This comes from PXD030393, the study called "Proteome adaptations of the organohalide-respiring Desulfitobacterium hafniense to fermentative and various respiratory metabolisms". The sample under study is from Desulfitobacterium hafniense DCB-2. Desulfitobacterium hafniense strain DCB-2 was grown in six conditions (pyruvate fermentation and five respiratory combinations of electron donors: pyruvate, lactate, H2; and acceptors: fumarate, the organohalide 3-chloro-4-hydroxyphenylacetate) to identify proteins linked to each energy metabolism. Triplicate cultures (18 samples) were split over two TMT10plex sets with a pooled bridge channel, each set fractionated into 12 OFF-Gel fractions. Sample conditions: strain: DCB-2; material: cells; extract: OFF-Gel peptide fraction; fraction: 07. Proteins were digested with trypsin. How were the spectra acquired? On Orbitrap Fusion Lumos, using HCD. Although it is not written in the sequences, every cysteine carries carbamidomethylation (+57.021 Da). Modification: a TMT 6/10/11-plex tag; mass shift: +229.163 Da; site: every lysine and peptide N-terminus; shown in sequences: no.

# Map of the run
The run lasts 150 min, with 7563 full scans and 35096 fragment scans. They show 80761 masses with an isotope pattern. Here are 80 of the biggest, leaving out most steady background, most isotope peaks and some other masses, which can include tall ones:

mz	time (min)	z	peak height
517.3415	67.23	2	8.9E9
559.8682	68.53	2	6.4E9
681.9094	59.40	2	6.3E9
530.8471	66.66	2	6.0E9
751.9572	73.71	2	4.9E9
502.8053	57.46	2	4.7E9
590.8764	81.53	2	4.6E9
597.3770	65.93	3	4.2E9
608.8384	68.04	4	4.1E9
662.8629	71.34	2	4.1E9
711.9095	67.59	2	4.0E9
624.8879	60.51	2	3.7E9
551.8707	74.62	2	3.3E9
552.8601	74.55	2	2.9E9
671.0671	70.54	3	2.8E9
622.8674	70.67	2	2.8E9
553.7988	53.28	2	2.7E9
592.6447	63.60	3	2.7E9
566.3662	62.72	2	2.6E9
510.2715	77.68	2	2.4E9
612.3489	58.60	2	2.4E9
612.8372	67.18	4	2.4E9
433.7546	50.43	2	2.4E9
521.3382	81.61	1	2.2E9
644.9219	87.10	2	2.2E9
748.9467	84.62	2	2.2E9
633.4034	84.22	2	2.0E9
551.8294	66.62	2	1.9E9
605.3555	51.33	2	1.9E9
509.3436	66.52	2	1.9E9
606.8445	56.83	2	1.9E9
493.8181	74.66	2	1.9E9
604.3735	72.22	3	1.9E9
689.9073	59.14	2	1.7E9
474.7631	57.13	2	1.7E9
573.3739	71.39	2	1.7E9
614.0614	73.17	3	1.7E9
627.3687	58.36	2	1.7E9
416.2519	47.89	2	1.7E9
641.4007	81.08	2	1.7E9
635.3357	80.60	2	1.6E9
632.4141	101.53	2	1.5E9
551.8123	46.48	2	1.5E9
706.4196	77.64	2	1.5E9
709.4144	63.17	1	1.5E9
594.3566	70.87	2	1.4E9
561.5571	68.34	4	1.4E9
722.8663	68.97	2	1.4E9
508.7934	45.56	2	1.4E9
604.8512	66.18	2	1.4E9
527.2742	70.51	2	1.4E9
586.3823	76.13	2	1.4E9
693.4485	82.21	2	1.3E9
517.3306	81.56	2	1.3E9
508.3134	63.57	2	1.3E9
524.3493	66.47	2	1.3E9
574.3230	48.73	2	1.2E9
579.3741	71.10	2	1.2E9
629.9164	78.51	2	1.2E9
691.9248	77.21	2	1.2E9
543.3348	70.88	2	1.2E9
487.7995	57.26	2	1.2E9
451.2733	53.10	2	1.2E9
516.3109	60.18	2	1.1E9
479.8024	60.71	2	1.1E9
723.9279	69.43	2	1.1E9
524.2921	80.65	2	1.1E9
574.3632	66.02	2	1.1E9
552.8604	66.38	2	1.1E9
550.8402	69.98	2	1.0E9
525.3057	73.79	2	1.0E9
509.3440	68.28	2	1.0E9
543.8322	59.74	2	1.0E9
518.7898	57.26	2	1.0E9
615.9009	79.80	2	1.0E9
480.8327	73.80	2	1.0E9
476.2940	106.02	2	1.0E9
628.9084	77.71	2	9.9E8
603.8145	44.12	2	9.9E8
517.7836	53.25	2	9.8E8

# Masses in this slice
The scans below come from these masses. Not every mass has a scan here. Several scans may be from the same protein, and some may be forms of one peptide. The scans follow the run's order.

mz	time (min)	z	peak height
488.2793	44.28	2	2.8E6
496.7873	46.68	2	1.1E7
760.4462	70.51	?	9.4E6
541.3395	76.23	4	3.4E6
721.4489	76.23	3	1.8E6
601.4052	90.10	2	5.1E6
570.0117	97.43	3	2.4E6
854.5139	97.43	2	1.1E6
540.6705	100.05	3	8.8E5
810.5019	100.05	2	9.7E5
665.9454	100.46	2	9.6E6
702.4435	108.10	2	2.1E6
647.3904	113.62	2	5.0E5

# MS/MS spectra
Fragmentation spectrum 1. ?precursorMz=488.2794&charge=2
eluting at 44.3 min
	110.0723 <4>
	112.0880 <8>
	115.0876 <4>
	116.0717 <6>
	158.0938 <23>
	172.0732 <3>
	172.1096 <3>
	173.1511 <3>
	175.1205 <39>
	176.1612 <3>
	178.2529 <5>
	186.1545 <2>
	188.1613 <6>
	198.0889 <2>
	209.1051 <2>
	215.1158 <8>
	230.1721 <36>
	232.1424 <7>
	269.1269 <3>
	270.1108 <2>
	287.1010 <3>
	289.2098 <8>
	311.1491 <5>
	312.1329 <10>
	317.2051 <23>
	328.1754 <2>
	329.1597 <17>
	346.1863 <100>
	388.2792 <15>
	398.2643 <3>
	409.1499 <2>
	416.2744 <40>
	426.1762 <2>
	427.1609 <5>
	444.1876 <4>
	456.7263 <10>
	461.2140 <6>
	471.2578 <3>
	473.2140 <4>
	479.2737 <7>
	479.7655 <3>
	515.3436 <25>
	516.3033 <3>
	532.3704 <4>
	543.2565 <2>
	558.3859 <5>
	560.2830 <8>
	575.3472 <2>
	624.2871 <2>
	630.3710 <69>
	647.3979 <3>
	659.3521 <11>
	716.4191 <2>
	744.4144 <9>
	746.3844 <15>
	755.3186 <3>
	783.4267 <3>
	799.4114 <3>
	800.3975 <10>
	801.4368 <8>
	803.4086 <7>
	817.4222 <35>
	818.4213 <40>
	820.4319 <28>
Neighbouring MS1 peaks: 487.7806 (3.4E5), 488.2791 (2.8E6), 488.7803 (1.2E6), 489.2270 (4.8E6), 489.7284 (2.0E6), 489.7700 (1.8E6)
Best candidate: SVVDNGR
Posterior probability: 99%
From: DNA gyrase subunit B (gyrB, B8FXX0)
Peak labels:
	110.0723 <4> "?"
	112.0880 <8> "immonium R-17"
	115.0876 <4> "?"
	116.0717 <6> "?"
	158.0938 <23> "y1-17"
	172.0732 <3> "int. NG"
	172.1096 <3> "?"
	173.1511 <3> "?"
	175.1205 <39> "y1"
	176.1612 <3> "?"
	178.2529 <5> "?"
	186.1545 <2> "?"
	188.1613 <6> "?"
	198.0889 <2> "?"
	209.1051 <2> "?"
	215.1158 <8> "y2-17"
	230.1721 <36> "cleaved tag"
	232.1424 <7> "y2"
	269.1269 <3> "?"
	270.1108 <2> "?"
	287.1010 <3> "int. DNG"
	289.2098 <8> "a1"
	311.1491 <5> "?"
	312.1329 <10> "?"
	317.2051 <23> "b1"
	328.1754 <2> "y3-18"
	329.1597 <17> "y3-17"
	346.1863 <100> "y3"
	388.2792 <15> "a2"
	398.2643 <3> "b2-18"
	409.1499 <2> "?"
	416.2744 <40> "b2"
	426.1762 <2> "?"
	427.1609 <5> "?"
	444.1876 <4> "y4-17"
	456.7263 <10> "?"
	461.2140 <6> "y4"
	471.2578 <3> "?"
	473.2140 <4> "?"
	479.2737 <7> "prec-18^2"
	479.7655 <3> "prec-17^2"
	515.3436 <25> "b3"
	516.3033 <3> "?"
	532.3704 <4> "?"
	543.2565 <2> "y5-17"
	558.3859 <5> "?"
	560.2830 <8> "y5"
	575.3472 <2> "?"
	624.2871 <2> "?"
	630.3710 <69> "b4"
	647.3979 <3> "?"
	659.3521 <11> "y6"
	716.4191 <2> "a5"
	744.4144 <9> "b5"
	746.3844 <15> "?"
	755.3186 <3> "?"
	783.4267 <3> "b6-18"
	799.4114 <3> "?"
	800.3975 <10> "?"
	801.4368 <8> "b6"
	803.4086 <7> "?"
	817.4222 <35> "?"
	818.4213 <40> "?"
	820.4319 <28> "?"

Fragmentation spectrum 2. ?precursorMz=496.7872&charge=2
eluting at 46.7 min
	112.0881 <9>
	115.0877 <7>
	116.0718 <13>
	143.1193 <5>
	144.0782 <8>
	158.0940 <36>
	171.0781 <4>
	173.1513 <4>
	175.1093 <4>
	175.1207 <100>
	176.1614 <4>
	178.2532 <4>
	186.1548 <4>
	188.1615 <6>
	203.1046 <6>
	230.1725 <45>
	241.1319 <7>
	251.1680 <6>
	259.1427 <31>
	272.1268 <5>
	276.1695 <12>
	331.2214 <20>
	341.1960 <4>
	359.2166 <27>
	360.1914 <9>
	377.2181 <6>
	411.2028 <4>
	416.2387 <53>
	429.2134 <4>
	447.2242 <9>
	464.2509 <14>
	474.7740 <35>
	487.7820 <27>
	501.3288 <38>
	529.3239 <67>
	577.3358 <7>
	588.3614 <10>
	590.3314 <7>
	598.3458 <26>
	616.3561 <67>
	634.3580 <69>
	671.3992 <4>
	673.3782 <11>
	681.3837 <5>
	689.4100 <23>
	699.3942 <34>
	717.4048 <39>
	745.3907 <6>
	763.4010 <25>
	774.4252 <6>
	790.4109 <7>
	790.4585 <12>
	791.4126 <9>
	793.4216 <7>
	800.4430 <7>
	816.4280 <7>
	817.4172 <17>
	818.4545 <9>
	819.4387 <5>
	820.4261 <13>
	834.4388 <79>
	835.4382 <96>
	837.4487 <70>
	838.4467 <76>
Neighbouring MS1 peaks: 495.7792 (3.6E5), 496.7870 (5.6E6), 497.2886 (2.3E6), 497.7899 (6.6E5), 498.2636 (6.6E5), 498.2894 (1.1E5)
Best candidate: EGISTTR
Posterior probability: 99%
From: DNA mismatch repair protein MutS domain protein (Dhaf_3595, B8FQS5)
Peak labels:
	112.0881 <9> "immonium R-17"
	115.0877 <7> "?"
	116.0718 <13> "?"
	143.1193 <5> "?"
	144.0782 <8> "?"
	158.0940 <36> "y1-17"
	171.0781 <4> "?"
	173.1513 <4> "?"
	175.1093 <4> "int. TT-28"
	175.1207 <100> "y1"
	176.1614 <4> "?"
	178.2532 <4> "?"
	186.1548 <4> "?"
	188.1615 <6> "?"
	203.1046 <6> "int. TT"
	230.1725 <45> "cleaved tag"
	241.1319 <7> "?"
	251.1680 <6> "?"
	259.1427 <31> "y2-17"
	272.1268 <5> "?"
	276.1695 <12> "y2"
	331.2214 <20> "a1"
	341.1960 <4> "?"
	359.2166 <27> "b1"
	360.1914 <9> "y3-17"
	377.2181 <6> "y3"
	411.2028 <4> "?"
	416.2387 <53> "b2"
	429.2134 <4> "?"
	447.2242 <9> "y4-17"
	464.2509 <14> "y4"
	474.7740 <35> "?"
	487.7820 <27> "prec-18^2"
	501.3288 <38> "a3"
	529.3239 <67> "b3"
	577.3358 <7> "y5"
	588.3614 <10> "a4"
	590.3314 <7> "?"
	598.3458 <26> "b4-18"
	616.3561 <67> "b4"
	634.3580 <69> "y6"
	671.3992 <4> "?"
	673.3782 <11> "?"
	681.3837 <5> "?"
	689.4100 <23> "a5"
	699.3942 <34> "b5-18"
	717.4048 <39> "b5"
	745.3907 <6> "?"
	763.4010 <25> "?"
	774.4252 <6> "?"
	790.4109 <7> "?"
	790.4585 <12> "a6"
	791.4126 <9> "?"
	793.4216 <7> "?"
	800.4430 <7> "b6-18"
	816.4280 <7> "?"
	817.4172 <17> "?"
	818.4545 <9> "b6"
	819.4387 <5> "?"
	820.4261 <13> "?"
	834.4388 <79> "?"
	835.4382 <96> "?"
	837.4487 <70> "?"
	838.4467 <76> "?"

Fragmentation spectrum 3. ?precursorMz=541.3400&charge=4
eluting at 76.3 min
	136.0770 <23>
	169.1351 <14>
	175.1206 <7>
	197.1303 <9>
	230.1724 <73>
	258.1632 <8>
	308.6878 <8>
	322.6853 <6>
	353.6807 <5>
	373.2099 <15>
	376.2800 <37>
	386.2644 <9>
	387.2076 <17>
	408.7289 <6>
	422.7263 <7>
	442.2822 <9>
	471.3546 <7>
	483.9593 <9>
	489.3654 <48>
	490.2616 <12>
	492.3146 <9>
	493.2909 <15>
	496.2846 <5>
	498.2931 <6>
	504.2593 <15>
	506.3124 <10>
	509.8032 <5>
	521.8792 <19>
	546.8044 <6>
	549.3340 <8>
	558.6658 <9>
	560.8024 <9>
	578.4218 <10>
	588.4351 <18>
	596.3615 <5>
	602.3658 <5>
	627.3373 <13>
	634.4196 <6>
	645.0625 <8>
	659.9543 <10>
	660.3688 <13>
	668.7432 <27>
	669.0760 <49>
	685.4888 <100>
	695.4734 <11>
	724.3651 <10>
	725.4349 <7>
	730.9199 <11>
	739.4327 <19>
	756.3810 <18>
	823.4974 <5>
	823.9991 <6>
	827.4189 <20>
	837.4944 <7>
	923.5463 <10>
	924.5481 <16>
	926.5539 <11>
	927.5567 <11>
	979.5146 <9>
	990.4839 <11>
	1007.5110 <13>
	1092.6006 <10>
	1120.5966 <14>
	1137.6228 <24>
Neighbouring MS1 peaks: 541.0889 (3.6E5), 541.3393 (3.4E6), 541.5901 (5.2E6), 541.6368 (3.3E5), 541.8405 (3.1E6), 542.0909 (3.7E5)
Best candidate: EREEAYLKPVLK
Posterior probability: 99%
From: DNA mismatch repair protein MutS domain protein (Dhaf_3595, B8FQS5)
Peak labels:
	136.0770 <23> "immonium Y"
	169.1351 <14> "int. PV-28"
	175.1206 <7> "?"
	197.1303 <9> "int. PV"
	230.1724 <73> "cleaved tag"
	258.1632 <8> "b2^2"
	308.6878 <8> "?"
	322.6853 <6> "b3^2"
	353.6807 <5> "?"
	373.2099 <15> "?"
	376.2800 <37> "y1"
	386.2644 <9> "?"
	387.2076 <17> "b4^2"
	408.7289 <6> "?"
	422.7263 <7> "b5^2"
	442.2822 <9> "?"
	471.3546 <7> "y2-18"
	483.9593 <9> "?"
	489.3654 <48> "y2"
	490.2616 <12> "?"
	492.3146 <9> "?"
	493.2909 <15> "b8^3"
	496.2846 <5> "?"
	498.2931 <6> "b2-17"
	504.2593 <15> "b6^2"
	506.3124 <10> "?"
	509.8032 <5> "?"
	521.8792 <19> "y5^2"
	546.8044 <6> "?"
	549.3340 <8> "?"
	558.6658 <9> "b10^3"
	560.8024 <9> "b7^2"
	578.4218 <10> "y6^2"
	588.4351 <18> "y3"
	596.3615 <5> "b11^3"
	602.3658 <5> "?"
	627.3373 <13> "b3-17"
	634.4196 <6> "int. YLK"
	645.0625 <8> "?"
	659.9543 <10> "y7^2"
	660.3688 <13> "?"
	668.7432 <27> "?"
	669.0760 <49> "?"
	685.4888 <100> "y4"
	695.4734 <11> "y8^2"
	724.3651 <10> "?"
	725.4349 <7> "?"
	730.9199 <11> "b8-17^2"
	739.4327 <19> "b8^2"
	756.3810 <18> "b4-17"
	823.4974 <5> "?"
	823.9991 <6> "?"
	827.4189 <20> "b5-17"
	837.4944 <7> "b10^2"
	923.5463 <10> "?"
	924.5481 <16> "?"
	926.5539 <11> "?"
	927.5567 <11> "?"
	979.5146 <9> "a6"
	990.4839 <11> "b6-17"
	1007.5110 <13> "b6"
	1092.6006 <10> "a7"
	1120.5966 <14> "b7"
	1137.6228 <24> "?"

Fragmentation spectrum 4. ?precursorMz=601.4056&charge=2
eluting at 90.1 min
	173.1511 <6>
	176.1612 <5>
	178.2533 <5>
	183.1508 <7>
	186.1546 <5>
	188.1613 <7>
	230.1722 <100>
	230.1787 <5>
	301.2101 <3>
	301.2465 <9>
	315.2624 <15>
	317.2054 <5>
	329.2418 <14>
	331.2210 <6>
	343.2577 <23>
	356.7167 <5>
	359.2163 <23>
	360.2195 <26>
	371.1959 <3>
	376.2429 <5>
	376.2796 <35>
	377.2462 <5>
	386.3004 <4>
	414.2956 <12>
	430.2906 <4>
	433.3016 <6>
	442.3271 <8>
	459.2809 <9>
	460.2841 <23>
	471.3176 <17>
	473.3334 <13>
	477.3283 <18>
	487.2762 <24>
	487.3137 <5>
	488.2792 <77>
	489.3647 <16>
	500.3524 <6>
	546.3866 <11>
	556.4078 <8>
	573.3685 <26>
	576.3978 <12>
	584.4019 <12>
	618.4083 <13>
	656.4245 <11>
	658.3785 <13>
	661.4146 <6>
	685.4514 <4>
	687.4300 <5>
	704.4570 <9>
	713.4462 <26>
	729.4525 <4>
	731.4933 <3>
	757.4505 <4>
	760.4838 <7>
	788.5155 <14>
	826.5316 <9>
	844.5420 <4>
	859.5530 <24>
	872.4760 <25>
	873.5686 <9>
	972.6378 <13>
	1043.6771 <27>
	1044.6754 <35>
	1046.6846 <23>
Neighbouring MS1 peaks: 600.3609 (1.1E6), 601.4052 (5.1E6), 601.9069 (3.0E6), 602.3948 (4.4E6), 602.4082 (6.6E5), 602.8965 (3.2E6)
Best candidate: LAGIEIK
Posterior probability: 99%
From: DNA mismatch repair protein MutS domain protein (Dhaf_3595, B8FQS5)
Peak labels:
	173.1511 <6> "?"
	176.1612 <5> "?"
	178.2533 <5> "?"
	183.1508 <7> "?"
	186.1546 <5> "?"
	188.1613 <7> "?"
	230.1722 <100> "cleaved tag"
	230.1787 <5> "?"
	301.2101 <3> "?"
	301.2465 <9> "?"
	315.2624 <15> "a1"
	317.2054 <5> "?"
	329.2418 <14> "?"
	331.2210 <6> "?"
	343.2577 <23> "b1"
	356.7167 <5> "?"
	359.2163 <23> "?"
	360.2195 <26> "?"
	371.1959 <3> "int. AGIE"
	376.2429 <5> "?"
	376.2796 <35> "y1"
	377.2462 <5> "?"
	386.3004 <4> "a2"
	414.2956 <12> "b2"
	430.2906 <4> "?"
	433.3016 <6> "?"
	442.3271 <8> "?"
	459.2809 <9> "?"
	460.2841 <23> "?"
	471.3176 <17> "b3"
	473.3334 <13> "?"
	477.3283 <18> "?"
	487.2762 <24> "?"
	487.3137 <5> "?"
	488.2792 <77> "?"
	489.3647 <16> "y2"
	500.3524 <6> "?"
	546.3866 <11> "?"
	556.4078 <8> "a4"
	573.3685 <26> "?"
	576.3978 <12> "?"
	584.4019 <12> "b4"
	618.4083 <13> "y3"
	656.4245 <11> "?"
	658.3785 <13> "?"
	661.4146 <6> "?"
	685.4514 <4> "a5"
	687.4300 <5> "?"
	704.4570 <9> "?"
	713.4462 <26> "b5"
	729.4525 <4> "?"
	731.4933 <3> "y4"
	757.4505 <4> "?"
	760.4838 <7> "?"
	788.5155 <14> "y5"
	826.5316 <9> "b6"
	844.5420 <4> "?"
	859.5530 <24> "y6"
	872.4760 <25> "?"
	873.5686 <9> "?"
	972.6378 <13> "?"
	1043.6771 <27> "?"
	1044.6754 <35> "?"
	1046.6846 <23> "?"

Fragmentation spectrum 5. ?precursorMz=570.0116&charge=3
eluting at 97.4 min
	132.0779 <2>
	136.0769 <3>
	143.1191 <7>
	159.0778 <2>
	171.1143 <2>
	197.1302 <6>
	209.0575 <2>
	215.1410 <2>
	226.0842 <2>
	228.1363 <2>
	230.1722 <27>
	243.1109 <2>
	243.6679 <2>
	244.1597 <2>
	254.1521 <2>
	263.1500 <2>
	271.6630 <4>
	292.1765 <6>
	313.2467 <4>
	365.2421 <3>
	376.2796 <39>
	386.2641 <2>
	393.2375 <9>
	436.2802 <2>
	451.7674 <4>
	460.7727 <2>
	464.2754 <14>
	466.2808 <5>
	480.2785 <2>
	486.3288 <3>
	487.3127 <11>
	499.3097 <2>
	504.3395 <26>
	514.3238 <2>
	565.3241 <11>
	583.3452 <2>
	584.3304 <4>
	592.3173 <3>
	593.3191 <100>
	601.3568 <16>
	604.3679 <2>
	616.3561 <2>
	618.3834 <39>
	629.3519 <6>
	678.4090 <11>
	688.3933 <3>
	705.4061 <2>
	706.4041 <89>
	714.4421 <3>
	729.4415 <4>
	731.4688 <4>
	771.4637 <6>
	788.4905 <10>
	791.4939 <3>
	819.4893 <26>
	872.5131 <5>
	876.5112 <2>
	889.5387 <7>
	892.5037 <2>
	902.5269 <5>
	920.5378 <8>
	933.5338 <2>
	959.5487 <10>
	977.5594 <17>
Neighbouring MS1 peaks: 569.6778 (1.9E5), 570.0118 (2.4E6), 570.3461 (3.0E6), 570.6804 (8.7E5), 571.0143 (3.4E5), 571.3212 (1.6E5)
Best candidate: YAEILTGLNQK
Posterior probability: 99%
From: DNA mismatch repair protein MutS domain protein (Dhaf_3595, B8FQS5)
Peak labels:
	132.0779 <2> "?"
	136.0769 <3> "immonium Y"
	143.1191 <7> "int. GL-28"
	159.0778 <2> "int. TG"
	171.1143 <2> "int. GL"
	197.1302 <6> "int. LT-18"
	209.0575 <2> "?"
	215.1410 <2> "int. LT"
	226.0842 <2> "?"
	228.1363 <2> "int. LN"
	230.1722 <27> "cleaved tag"
	243.1109 <2> "int. NQ"
	243.6679 <2> "?"
	244.1597 <2> "y2-17^2"
	254.1521 <2> "?"
	263.1500 <2> "?"
	271.6630 <4> "?"
	292.1765 <6> "?"
	313.2467 <4> "?"
	365.2421 <3> "a1"
	376.2796 <39> "y1"
	386.2641 <2> "?"
	393.2375 <9> "b1"
	436.2802 <2> "a2"
	451.7674 <4> "?"
	460.7727 <2> "?"
	464.2754 <14> "b2"
	466.2808 <5> "?"
	480.2785 <2> "?"
	486.3288 <3> "y2-18"
	487.3127 <11> "y2-17"
	499.3097 <2> "?"
	504.3395 <26> "y2"
	514.3238 <2> "?"
	565.3241 <11> "a3"
	583.3452 <2> "?"
	584.3304 <4> "?"
	592.3173 <3> "?"
	593.3191 <100> "b3"
	601.3568 <16> "y3-17"
	604.3679 <2> "?"
	616.3561 <2> "?"
	618.3834 <39> "y3"
	629.3519 <6> "?"
	678.4090 <11> "a4"
	688.3933 <3> "b4-18"
	705.4061 <2> "?"
	706.4041 <89> "b4"
	714.4421 <3> "y4-17"
	729.4415 <4> "?"
	731.4688 <4> "y4"
	771.4637 <6> "y5-17"
	788.4905 <10> "y5"
	791.4939 <3> "a5"
	819.4893 <26> "b5"
	872.5131 <5> "y6-17"
	876.5112 <2> "?"
	889.5387 <7> "y6"
	892.5037 <2> "?"
	902.5269 <5> "b6-18"
	920.5378 <8> "b6"
	933.5338 <2> "?"
	959.5487 <10> "b7-18"
	977.5594 <17> "b7"

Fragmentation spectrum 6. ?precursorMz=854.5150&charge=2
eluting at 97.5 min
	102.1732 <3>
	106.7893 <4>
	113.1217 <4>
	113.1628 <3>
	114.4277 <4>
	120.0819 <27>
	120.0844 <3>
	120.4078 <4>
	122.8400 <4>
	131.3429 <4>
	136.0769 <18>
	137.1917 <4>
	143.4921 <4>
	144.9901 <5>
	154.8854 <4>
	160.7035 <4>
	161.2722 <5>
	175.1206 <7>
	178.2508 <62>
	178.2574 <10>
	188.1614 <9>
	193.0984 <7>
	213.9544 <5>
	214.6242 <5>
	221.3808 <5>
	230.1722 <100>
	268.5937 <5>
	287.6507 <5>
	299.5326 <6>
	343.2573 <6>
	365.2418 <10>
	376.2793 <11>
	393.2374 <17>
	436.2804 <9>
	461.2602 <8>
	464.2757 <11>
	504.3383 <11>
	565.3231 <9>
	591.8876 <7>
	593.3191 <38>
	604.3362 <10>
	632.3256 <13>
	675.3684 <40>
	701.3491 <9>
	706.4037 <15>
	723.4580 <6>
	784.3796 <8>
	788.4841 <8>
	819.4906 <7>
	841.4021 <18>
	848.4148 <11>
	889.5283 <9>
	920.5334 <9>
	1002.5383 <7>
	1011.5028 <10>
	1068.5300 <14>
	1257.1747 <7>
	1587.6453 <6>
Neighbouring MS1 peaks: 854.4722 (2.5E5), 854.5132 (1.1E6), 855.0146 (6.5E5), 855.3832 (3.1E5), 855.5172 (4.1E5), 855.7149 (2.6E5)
The same neutral mass as scan 5, in a different charge state and at about the same time. Recurring here: scan 5's b2, b3, b4, b5, b6, y1, y2 and y5.
Best candidate: YAEILTGLNQK
Posterior probability: 99%
From: DNA mismatch repair protein MutS domain protein (Dhaf_3595, B8FQS5)
Peak labels:
	102.1732 <3> "?"
	106.7893 <4> "?"
	113.1217 <4> "?"
	113.1628 <3> "?"
	114.4277 <4> "?"
	120.0819 <27> "?"
	120.0844 <3> "?"
	120.4078 <4> "?"
	122.8400 <4> "?"
	131.3429 <4> "?"
	136.0769 <18> "immonium Y"
	137.1917 <4> "?"
	143.4921 <4> "?"
	144.9901 <5> "?"
	154.8854 <4> "?"
	160.7035 <4> "?"
	161.2722 <5> "?"
	175.1206 <7> "?"
	178.2508 <62> "?"
	178.2574 <10> "?"
	188.1614 <9> "?"
	193.0984 <7> "?"
	213.9544 <5> "?"
	214.6242 <5> "?"
	221.3808 <5> "?"
	230.1722 <100> "cleaved tag"
	268.5937 <5> "?"
	287.6507 <5> "?"
	299.5326 <6> "?"
	343.2573 <6> "?"
	365.2418 <10> "a1"
	376.2793 <11> "y1"
	393.2374 <17> "b1"
	436.2804 <9> "a2"
	461.2602 <8> "?"
	464.2757 <11> "b2"
	504.3383 <11> "y2"
	565.3231 <9> "a3"
	591.8876 <7> "?"
	593.3191 <38> "b3"
	604.3362 <10> "?"
	632.3256 <13> "?"
	675.3684 <40> "?"
	701.3491 <9> "?"
	706.4037 <15> "b4"
	723.4580 <6> "?"
	784.3796 <8> "?"
	788.4841 <8> "y5"
	819.4906 <7> "b5"
	841.4021 <18> "?"
	848.4148 <11> "?"
	889.5283 <9> "?"
	920.5334 <9> "b6"
	1002.5383 <7> "?"
	1011.5028 <10> "?"
	1068.5300 <14> "?"
	1257.1747 <7> "?"
	1587.6453 <6> "?"

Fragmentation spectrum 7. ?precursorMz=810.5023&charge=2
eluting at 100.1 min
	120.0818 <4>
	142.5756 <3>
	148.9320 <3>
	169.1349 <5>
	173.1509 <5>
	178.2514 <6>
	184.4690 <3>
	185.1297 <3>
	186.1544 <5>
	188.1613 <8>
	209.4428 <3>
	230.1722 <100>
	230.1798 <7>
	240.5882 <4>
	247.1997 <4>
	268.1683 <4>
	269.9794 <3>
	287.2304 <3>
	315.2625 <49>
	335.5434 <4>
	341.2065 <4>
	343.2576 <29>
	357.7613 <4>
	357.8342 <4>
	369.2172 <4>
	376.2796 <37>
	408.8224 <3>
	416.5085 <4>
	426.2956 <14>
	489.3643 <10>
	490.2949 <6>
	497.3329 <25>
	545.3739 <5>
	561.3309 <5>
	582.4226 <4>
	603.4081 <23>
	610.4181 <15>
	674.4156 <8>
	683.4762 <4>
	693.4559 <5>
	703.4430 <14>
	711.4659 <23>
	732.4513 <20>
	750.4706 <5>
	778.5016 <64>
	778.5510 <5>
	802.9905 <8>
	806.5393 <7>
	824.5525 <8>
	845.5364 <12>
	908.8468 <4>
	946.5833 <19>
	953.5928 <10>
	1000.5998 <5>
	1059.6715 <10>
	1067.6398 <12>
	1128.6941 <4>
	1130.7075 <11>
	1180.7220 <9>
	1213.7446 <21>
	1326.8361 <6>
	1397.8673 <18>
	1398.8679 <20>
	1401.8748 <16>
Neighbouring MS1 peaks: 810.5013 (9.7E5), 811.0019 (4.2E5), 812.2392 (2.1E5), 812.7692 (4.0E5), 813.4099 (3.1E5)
Best candidate: IM(+15.99)ALTIENLK
Posterior probability: 99%
From: D-isomer specific 2-hydroxyacid dehydrogenase NAD-binding (Dhaf_2079, B8FRX8)
Peak labels:
	120.0818 <4> "?"
	142.5756 <3> "?"
	148.9320 <3> "?"
	169.1349 <5> "?"
	173.1509 <5> "?"
	178.2514 <6> "?"
	184.4690 <3> "?"
	185.1297 <3> "?"
	186.1544 <5> "?"
	188.1613 <8> "?"
	209.4428 <3> "?"
	230.1722 <100> "cleaved tag"
	230.1798 <7> "?"
	240.5882 <4> "?"
	247.1997 <4> "?"
	268.1683 <4> "?"
	269.9794 <3> "?"
	287.2304 <3> "?"
	315.2625 <49> "a1"
	335.5434 <4> "?"
	341.2065 <4> "?"
	343.2576 <29> "b1"
	357.7613 <4> "?"
	357.8342 <4> "?"
	369.2172 <4> "?"
	376.2796 <37> "y1"
	408.8224 <3> "?"
	416.5085 <4> "?"
	426.2956 <14> "b2-64"
	489.3643 <10> "y2"
	490.2949 <6> "b2"
	497.3329 <25> "b3-64"
	545.3739 <5> "?"
	561.3309 <5> "b3"
	582.4226 <4> "?"
	603.4081 <23> "y3"
	610.4181 <15> "b4-64"
	674.4156 <8> "b4"
	683.4762 <4> "?"
	693.4559 <5> "?"
	703.4430 <14> "?"
	711.4659 <23> "b5-64"
	732.4513 <20> "y4"
	750.4706 <5> "?"
	778.5016 <64> "prec-64^2"
	778.5510 <5> "?"
	802.9905 <8> "?"
	806.5393 <7> "?"
	824.5525 <8> "b6-64"
	845.5364 <12> "y5"
	908.8468 <4> "?"
	946.5833 <19> "y6"
	953.5928 <10> "b7-64"
	1000.5998 <5> "?"
	1059.6715 <10> "y7"
	1067.6398 <12> "b8-64"
	1128.6941 <4> "?"
	1130.7075 <11> "y8"
	1180.7220 <9> "b9-64"
	1213.7446 <21> "y9-64"
	1326.8361 <6> "?"
	1397.8673 <18> "?"
	1398.8679 <20> "?"
	1401.8748 <16> "?"

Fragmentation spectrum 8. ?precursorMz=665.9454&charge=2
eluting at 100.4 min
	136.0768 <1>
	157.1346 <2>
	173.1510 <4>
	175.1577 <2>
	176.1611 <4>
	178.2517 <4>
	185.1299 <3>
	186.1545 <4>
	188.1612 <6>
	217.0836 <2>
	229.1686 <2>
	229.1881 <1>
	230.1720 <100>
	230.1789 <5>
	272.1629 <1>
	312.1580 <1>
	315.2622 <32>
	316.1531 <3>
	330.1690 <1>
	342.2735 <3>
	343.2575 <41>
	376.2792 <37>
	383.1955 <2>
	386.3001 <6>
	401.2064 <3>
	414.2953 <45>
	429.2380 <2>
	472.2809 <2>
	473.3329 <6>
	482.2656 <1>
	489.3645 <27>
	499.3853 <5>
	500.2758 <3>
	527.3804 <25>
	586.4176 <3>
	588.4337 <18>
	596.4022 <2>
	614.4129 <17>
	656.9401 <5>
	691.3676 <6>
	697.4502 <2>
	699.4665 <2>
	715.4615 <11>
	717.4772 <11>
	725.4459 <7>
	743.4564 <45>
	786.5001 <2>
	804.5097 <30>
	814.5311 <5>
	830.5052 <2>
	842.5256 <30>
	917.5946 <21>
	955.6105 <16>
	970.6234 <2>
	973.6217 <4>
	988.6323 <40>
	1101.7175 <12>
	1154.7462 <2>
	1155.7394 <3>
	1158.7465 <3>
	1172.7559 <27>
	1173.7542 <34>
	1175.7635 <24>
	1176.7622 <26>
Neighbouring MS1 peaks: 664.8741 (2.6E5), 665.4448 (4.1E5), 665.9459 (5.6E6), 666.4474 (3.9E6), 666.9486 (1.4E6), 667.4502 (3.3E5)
Best candidate: IALSEVLK
Posterior probability: 99%
From: DNA mismatch repair protein MutS domain protein (Dhaf_3595, B8FQS5)
Peak labels:
	136.0768 <1> "?"
	157.1346 <2> "int. AL-28"
	173.1510 <4> "?"
	175.1577 <2> "?"
	176.1611 <4> "?"
	178.2517 <4> "?"
	185.1299 <3> "int. AL"
	186.1545 <4> "?"
	188.1612 <6> "?"
	217.0836 <2> "int. SE"
	229.1686 <2> "?"
	229.1881 <1> "?"
	230.1720 <100> "cleaved tag"
	230.1789 <5> "?"
	272.1629 <1> "int. ALS"
	312.1580 <1> "int. LSE-18"
	315.2622 <32> "a1"
	316.1531 <3> "int. SEV"
	330.1690 <1> "int. LSE"
	342.2735 <3> "?"
	343.2575 <41> "b1"
	376.2792 <37> "y1"
	383.1955 <2> "?"
	386.3001 <6> "a2"
	401.2064 <3> "int. ALSE"
	414.2953 <45> "b2"
	429.2380 <2> "int. LSEV"
	472.2809 <2> "?"
	473.3329 <6> "?"
	482.2656 <1> "?"
	489.3645 <27> "y2"
	499.3853 <5> "a3"
	500.2758 <3> "?"
	527.3804 <25> "b3"
	586.4176 <3> "a4"
	588.4337 <18> "y3"
	596.4022 <2> "b4-18"
	614.4129 <17> "b4"
	656.9401 <5> "prec-18^2"
	691.3676 <6> "?"
	697.4502 <2> "?"
	699.4665 <2> "y4-18"
	715.4615 <11> "a5"
	717.4772 <11> "y4"
	725.4459 <7> "b5-18"
	743.4564 <45> "b5"
	786.5001 <2> "y5-18"
	804.5097 <30> "y5"
	814.5311 <5> "a6"
	830.5052 <2> "?"
	842.5256 <30> "b6"
	917.5946 <21> "y6"
	955.6105 <16> "b7"
	970.6234 <2> "y7-18"
	973.6217 <4> "?"
	988.6323 <40> "y7"
	1101.7175 <12> "?"
	1154.7462 <2> "?"
	1155.7394 <3> "?"
	1158.7465 <3> "?"
	1172.7559 <27> "?"
	1173.7542 <34> "?"
	1175.7635 <24> "?"
	1176.7622 <26> "?"

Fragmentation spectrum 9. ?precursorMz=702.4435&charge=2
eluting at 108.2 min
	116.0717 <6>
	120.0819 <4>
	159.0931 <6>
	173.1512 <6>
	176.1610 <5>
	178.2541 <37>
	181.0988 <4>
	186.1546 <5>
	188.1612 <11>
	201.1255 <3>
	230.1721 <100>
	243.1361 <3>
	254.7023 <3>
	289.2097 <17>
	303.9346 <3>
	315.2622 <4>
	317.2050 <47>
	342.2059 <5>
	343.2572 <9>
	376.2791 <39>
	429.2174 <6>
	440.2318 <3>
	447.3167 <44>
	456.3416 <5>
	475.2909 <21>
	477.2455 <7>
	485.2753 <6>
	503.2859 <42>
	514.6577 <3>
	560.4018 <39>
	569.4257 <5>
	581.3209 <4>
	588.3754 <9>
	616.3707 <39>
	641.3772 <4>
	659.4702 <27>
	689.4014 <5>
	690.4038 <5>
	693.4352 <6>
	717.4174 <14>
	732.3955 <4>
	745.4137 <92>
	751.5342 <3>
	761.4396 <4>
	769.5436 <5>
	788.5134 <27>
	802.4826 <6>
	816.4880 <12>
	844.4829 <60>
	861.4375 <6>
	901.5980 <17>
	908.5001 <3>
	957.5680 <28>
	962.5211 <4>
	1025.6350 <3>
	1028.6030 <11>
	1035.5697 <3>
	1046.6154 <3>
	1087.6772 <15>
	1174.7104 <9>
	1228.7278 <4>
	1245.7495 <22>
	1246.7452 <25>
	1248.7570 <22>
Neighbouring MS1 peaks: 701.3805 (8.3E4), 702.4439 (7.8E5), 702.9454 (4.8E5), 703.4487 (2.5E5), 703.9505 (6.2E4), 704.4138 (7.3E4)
Best candidate: SWLEVIAK
Posterior probability: 99%
From: DNA mismatch repair protein MutS domain protein (Dhaf_3595, B8FQS5)
Peak labels:
	116.0717 <6> "?"
	120.0819 <4> "?"
	159.0931 <6> "immonium W"
	173.1512 <6> "?"
	176.1610 <5> "?"
	178.2541 <37> "?"
	181.0988 <4> "?"
	186.1546 <5> "?"
	188.1612 <11> "?"
	201.1255 <3> "?"
	230.1721 <100> "cleaved tag"
	243.1361 <3> "int. LE"
	254.7023 <3> "?"
	289.2097 <17> "a1"
	303.9346 <3> "?"
	315.2622 <4> "?"
	317.2050 <47> "b1"
	342.2059 <5> "int. LEV"
	343.2572 <9> "?"
	376.2791 <39> "y1"
	429.2174 <6> "int. WLE"
	440.2318 <3> "?"
	447.3167 <44> "y2"
	456.3416 <5> "?"
	475.2909 <21> "a2"
	477.2455 <7> "?"
	485.2753 <6> "b2-18"
	503.2859 <42> "b2"
	514.6577 <3> "?"
	560.4018 <39> "y3"
	569.4257 <5> "?"
	581.3209 <4> "?"
	588.3754 <9> "a3"
	616.3707 <39> "b3"
	641.3772 <4> "?"
	659.4702 <27> "y4"
	689.4014 <5> "?"
	690.4038 <5> "?"
	693.4352 <6> "prec-18^2"
	717.4174 <14> "a4"
	732.3955 <4> "?"
	745.4137 <92> "b4"
	751.5342 <3> "?"
	761.4396 <4> "?"
	769.5436 <5> "?"
	788.5134 <27> "y5"
	802.4826 <6> "?"
	816.4880 <12> "a5"
	844.4829 <60> "b5"
	861.4375 <6> "?"
	901.5980 <17> "y6"
	908.5001 <3> "?"
	957.5680 <28> "b6"
	962.5211 <4> "?"
	1025.6350 <3> "?"
	1028.6030 <11> "b7"
	1035.5697 <3> "?"
	1046.6154 <3> "?"
	1087.6772 <15> "y7"
	1174.7104 <9> "?"
	1228.7278 <4> "?"
	1245.7495 <22> "?"
	1246.7452 <25> "?"
	1248.7570 <22> "?"

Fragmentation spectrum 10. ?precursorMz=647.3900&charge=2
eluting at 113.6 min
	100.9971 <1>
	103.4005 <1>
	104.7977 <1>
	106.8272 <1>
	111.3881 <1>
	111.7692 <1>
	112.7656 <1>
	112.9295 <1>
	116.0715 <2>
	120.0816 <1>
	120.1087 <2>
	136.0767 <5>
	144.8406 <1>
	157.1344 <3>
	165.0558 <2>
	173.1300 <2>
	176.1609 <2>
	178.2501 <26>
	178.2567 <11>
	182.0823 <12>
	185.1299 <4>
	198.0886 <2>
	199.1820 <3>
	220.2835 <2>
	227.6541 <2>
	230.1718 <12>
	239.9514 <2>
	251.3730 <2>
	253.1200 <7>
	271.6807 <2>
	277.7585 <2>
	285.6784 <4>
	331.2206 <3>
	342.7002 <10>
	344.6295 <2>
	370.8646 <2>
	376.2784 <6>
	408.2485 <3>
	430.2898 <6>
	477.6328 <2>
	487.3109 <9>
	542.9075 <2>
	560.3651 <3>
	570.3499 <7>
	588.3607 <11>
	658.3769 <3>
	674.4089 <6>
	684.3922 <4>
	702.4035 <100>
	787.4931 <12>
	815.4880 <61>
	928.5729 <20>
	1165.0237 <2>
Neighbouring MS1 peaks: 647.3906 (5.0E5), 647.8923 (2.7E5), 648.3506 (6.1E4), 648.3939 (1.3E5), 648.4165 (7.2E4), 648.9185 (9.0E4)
Best candidate: TVGTNLLLAY
Posterior probability: 99%
From: DNA mismatch repair protein MutS domain protein (Dhaf_3595, B8FQS5)
Peak labels:
	100.9971 <1> "?"
	103.4005 <1> "?"
	104.7977 <1> "?"
	106.8272 <1> "?"
	111.3881 <1> "?"
	111.7692 <1> "?"
	112.7656 <1> "?"
	112.9295 <1> "?"
	116.0715 <2> "?"
	120.0816 <1> "?"
	120.1087 <2> "?"
	136.0767 <5> "immonium Y"
	144.8406 <1> "?"
	157.1344 <3> "int. LA-28"
	165.0558 <2> "?"
	173.1300 <2> "?"
	176.1609 <2> "?"
	178.2501 <26> "?"
	178.2567 <11> "?"
	182.0823 <12> "y1"
	185.1299 <4> "int. LA"
	198.0886 <2> "?"
	199.1820 <3> "?"
	220.2835 <2> "?"
	227.6541 <2> "?"
	230.1718 <12> "cleaved tag"
	239.9514 <2> "?"
	251.3730 <2> "?"
	253.1200 <7> "y2"
	271.6807 <2> "?"
	277.7585 <2> "?"
	285.6784 <4> "?"
	331.2206 <3> "b1"
	342.7002 <10> "?"
	344.6295 <2> "?"
	370.8646 <2> "?"
	376.2784 <6> "?"
	408.2485 <3> "?"
	430.2898 <6> "b2"
	477.6328 <2> "?"
	487.3109 <9> "b3"
	542.9075 <2> "?"
	560.3651 <3> "a4"
	570.3499 <7> "b4-18"
	588.3607 <11> "b4"
	658.3769 <3> "?"
	674.4089 <6> "a5"
	684.3922 <4> "b5-18"
	702.4035 <100> "b5"
	787.4931 <12> "a6"
	815.4880 <61> "b6"
	928.5729 <20> "b7"
	1165.0237 <2> "?"

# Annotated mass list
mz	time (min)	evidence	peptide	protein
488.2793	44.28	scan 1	SVVDNGR	gyrB
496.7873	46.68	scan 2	EGISTTR	DNA mismatch repair protein MutS domain protein (B8FQS5)
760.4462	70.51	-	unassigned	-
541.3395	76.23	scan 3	EREEAYLKPVLK	DNA mismatch repair protein MutS domain protein (B8FQS5)
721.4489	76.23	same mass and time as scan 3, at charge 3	EREEAYLKPVLK	DNA mismatch repair protein MutS domain protein (B8FQS5)
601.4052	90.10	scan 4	LAGIEIK	DNA mismatch repair protein MutS domain protein (B8FQS5)
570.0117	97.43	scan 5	YAEILTGLNQK	DNA mismatch repair protein MutS domain protein (B8FQS5)
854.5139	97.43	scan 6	YAEILTGLNQK	DNA mismatch repair protein MutS domain protein (B8FQS5)
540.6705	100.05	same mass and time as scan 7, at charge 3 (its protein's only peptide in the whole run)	IM(+15.99)ALTIENLK	D-isomer specific 2-hydroxyacid dehydrogenase NAD-binding (B8FRX8) (rests on one peptide)
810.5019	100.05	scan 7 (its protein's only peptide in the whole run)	IM(+15.99)ALTIENLK	D-isomer specific 2-hydroxyacid dehydrogenase NAD-binding (B8FRX8) (rests on one peptide)
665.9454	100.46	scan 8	IALSEVLK	DNA mismatch repair protein MutS domain protein (B8FQS5)
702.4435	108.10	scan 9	SWLEVIAK	DNA mismatch repair protein MutS domain protein (B8FQS5)
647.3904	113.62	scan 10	TVGTNLLLAY	DNA mismatch repair protein MutS domain protein (B8FQS5)

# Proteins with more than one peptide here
- Scans 2, 3, 4, 5, 6, 8, 9 and 10: 7 peptides of DNA mismatch repair protein MutS domain protein (Dhaf_3595, B8FQS5). These scans cover residues 83-93, 145-152, 204-215, 362-369, 446-455, 585-591 and 599-605 of its 607 residues.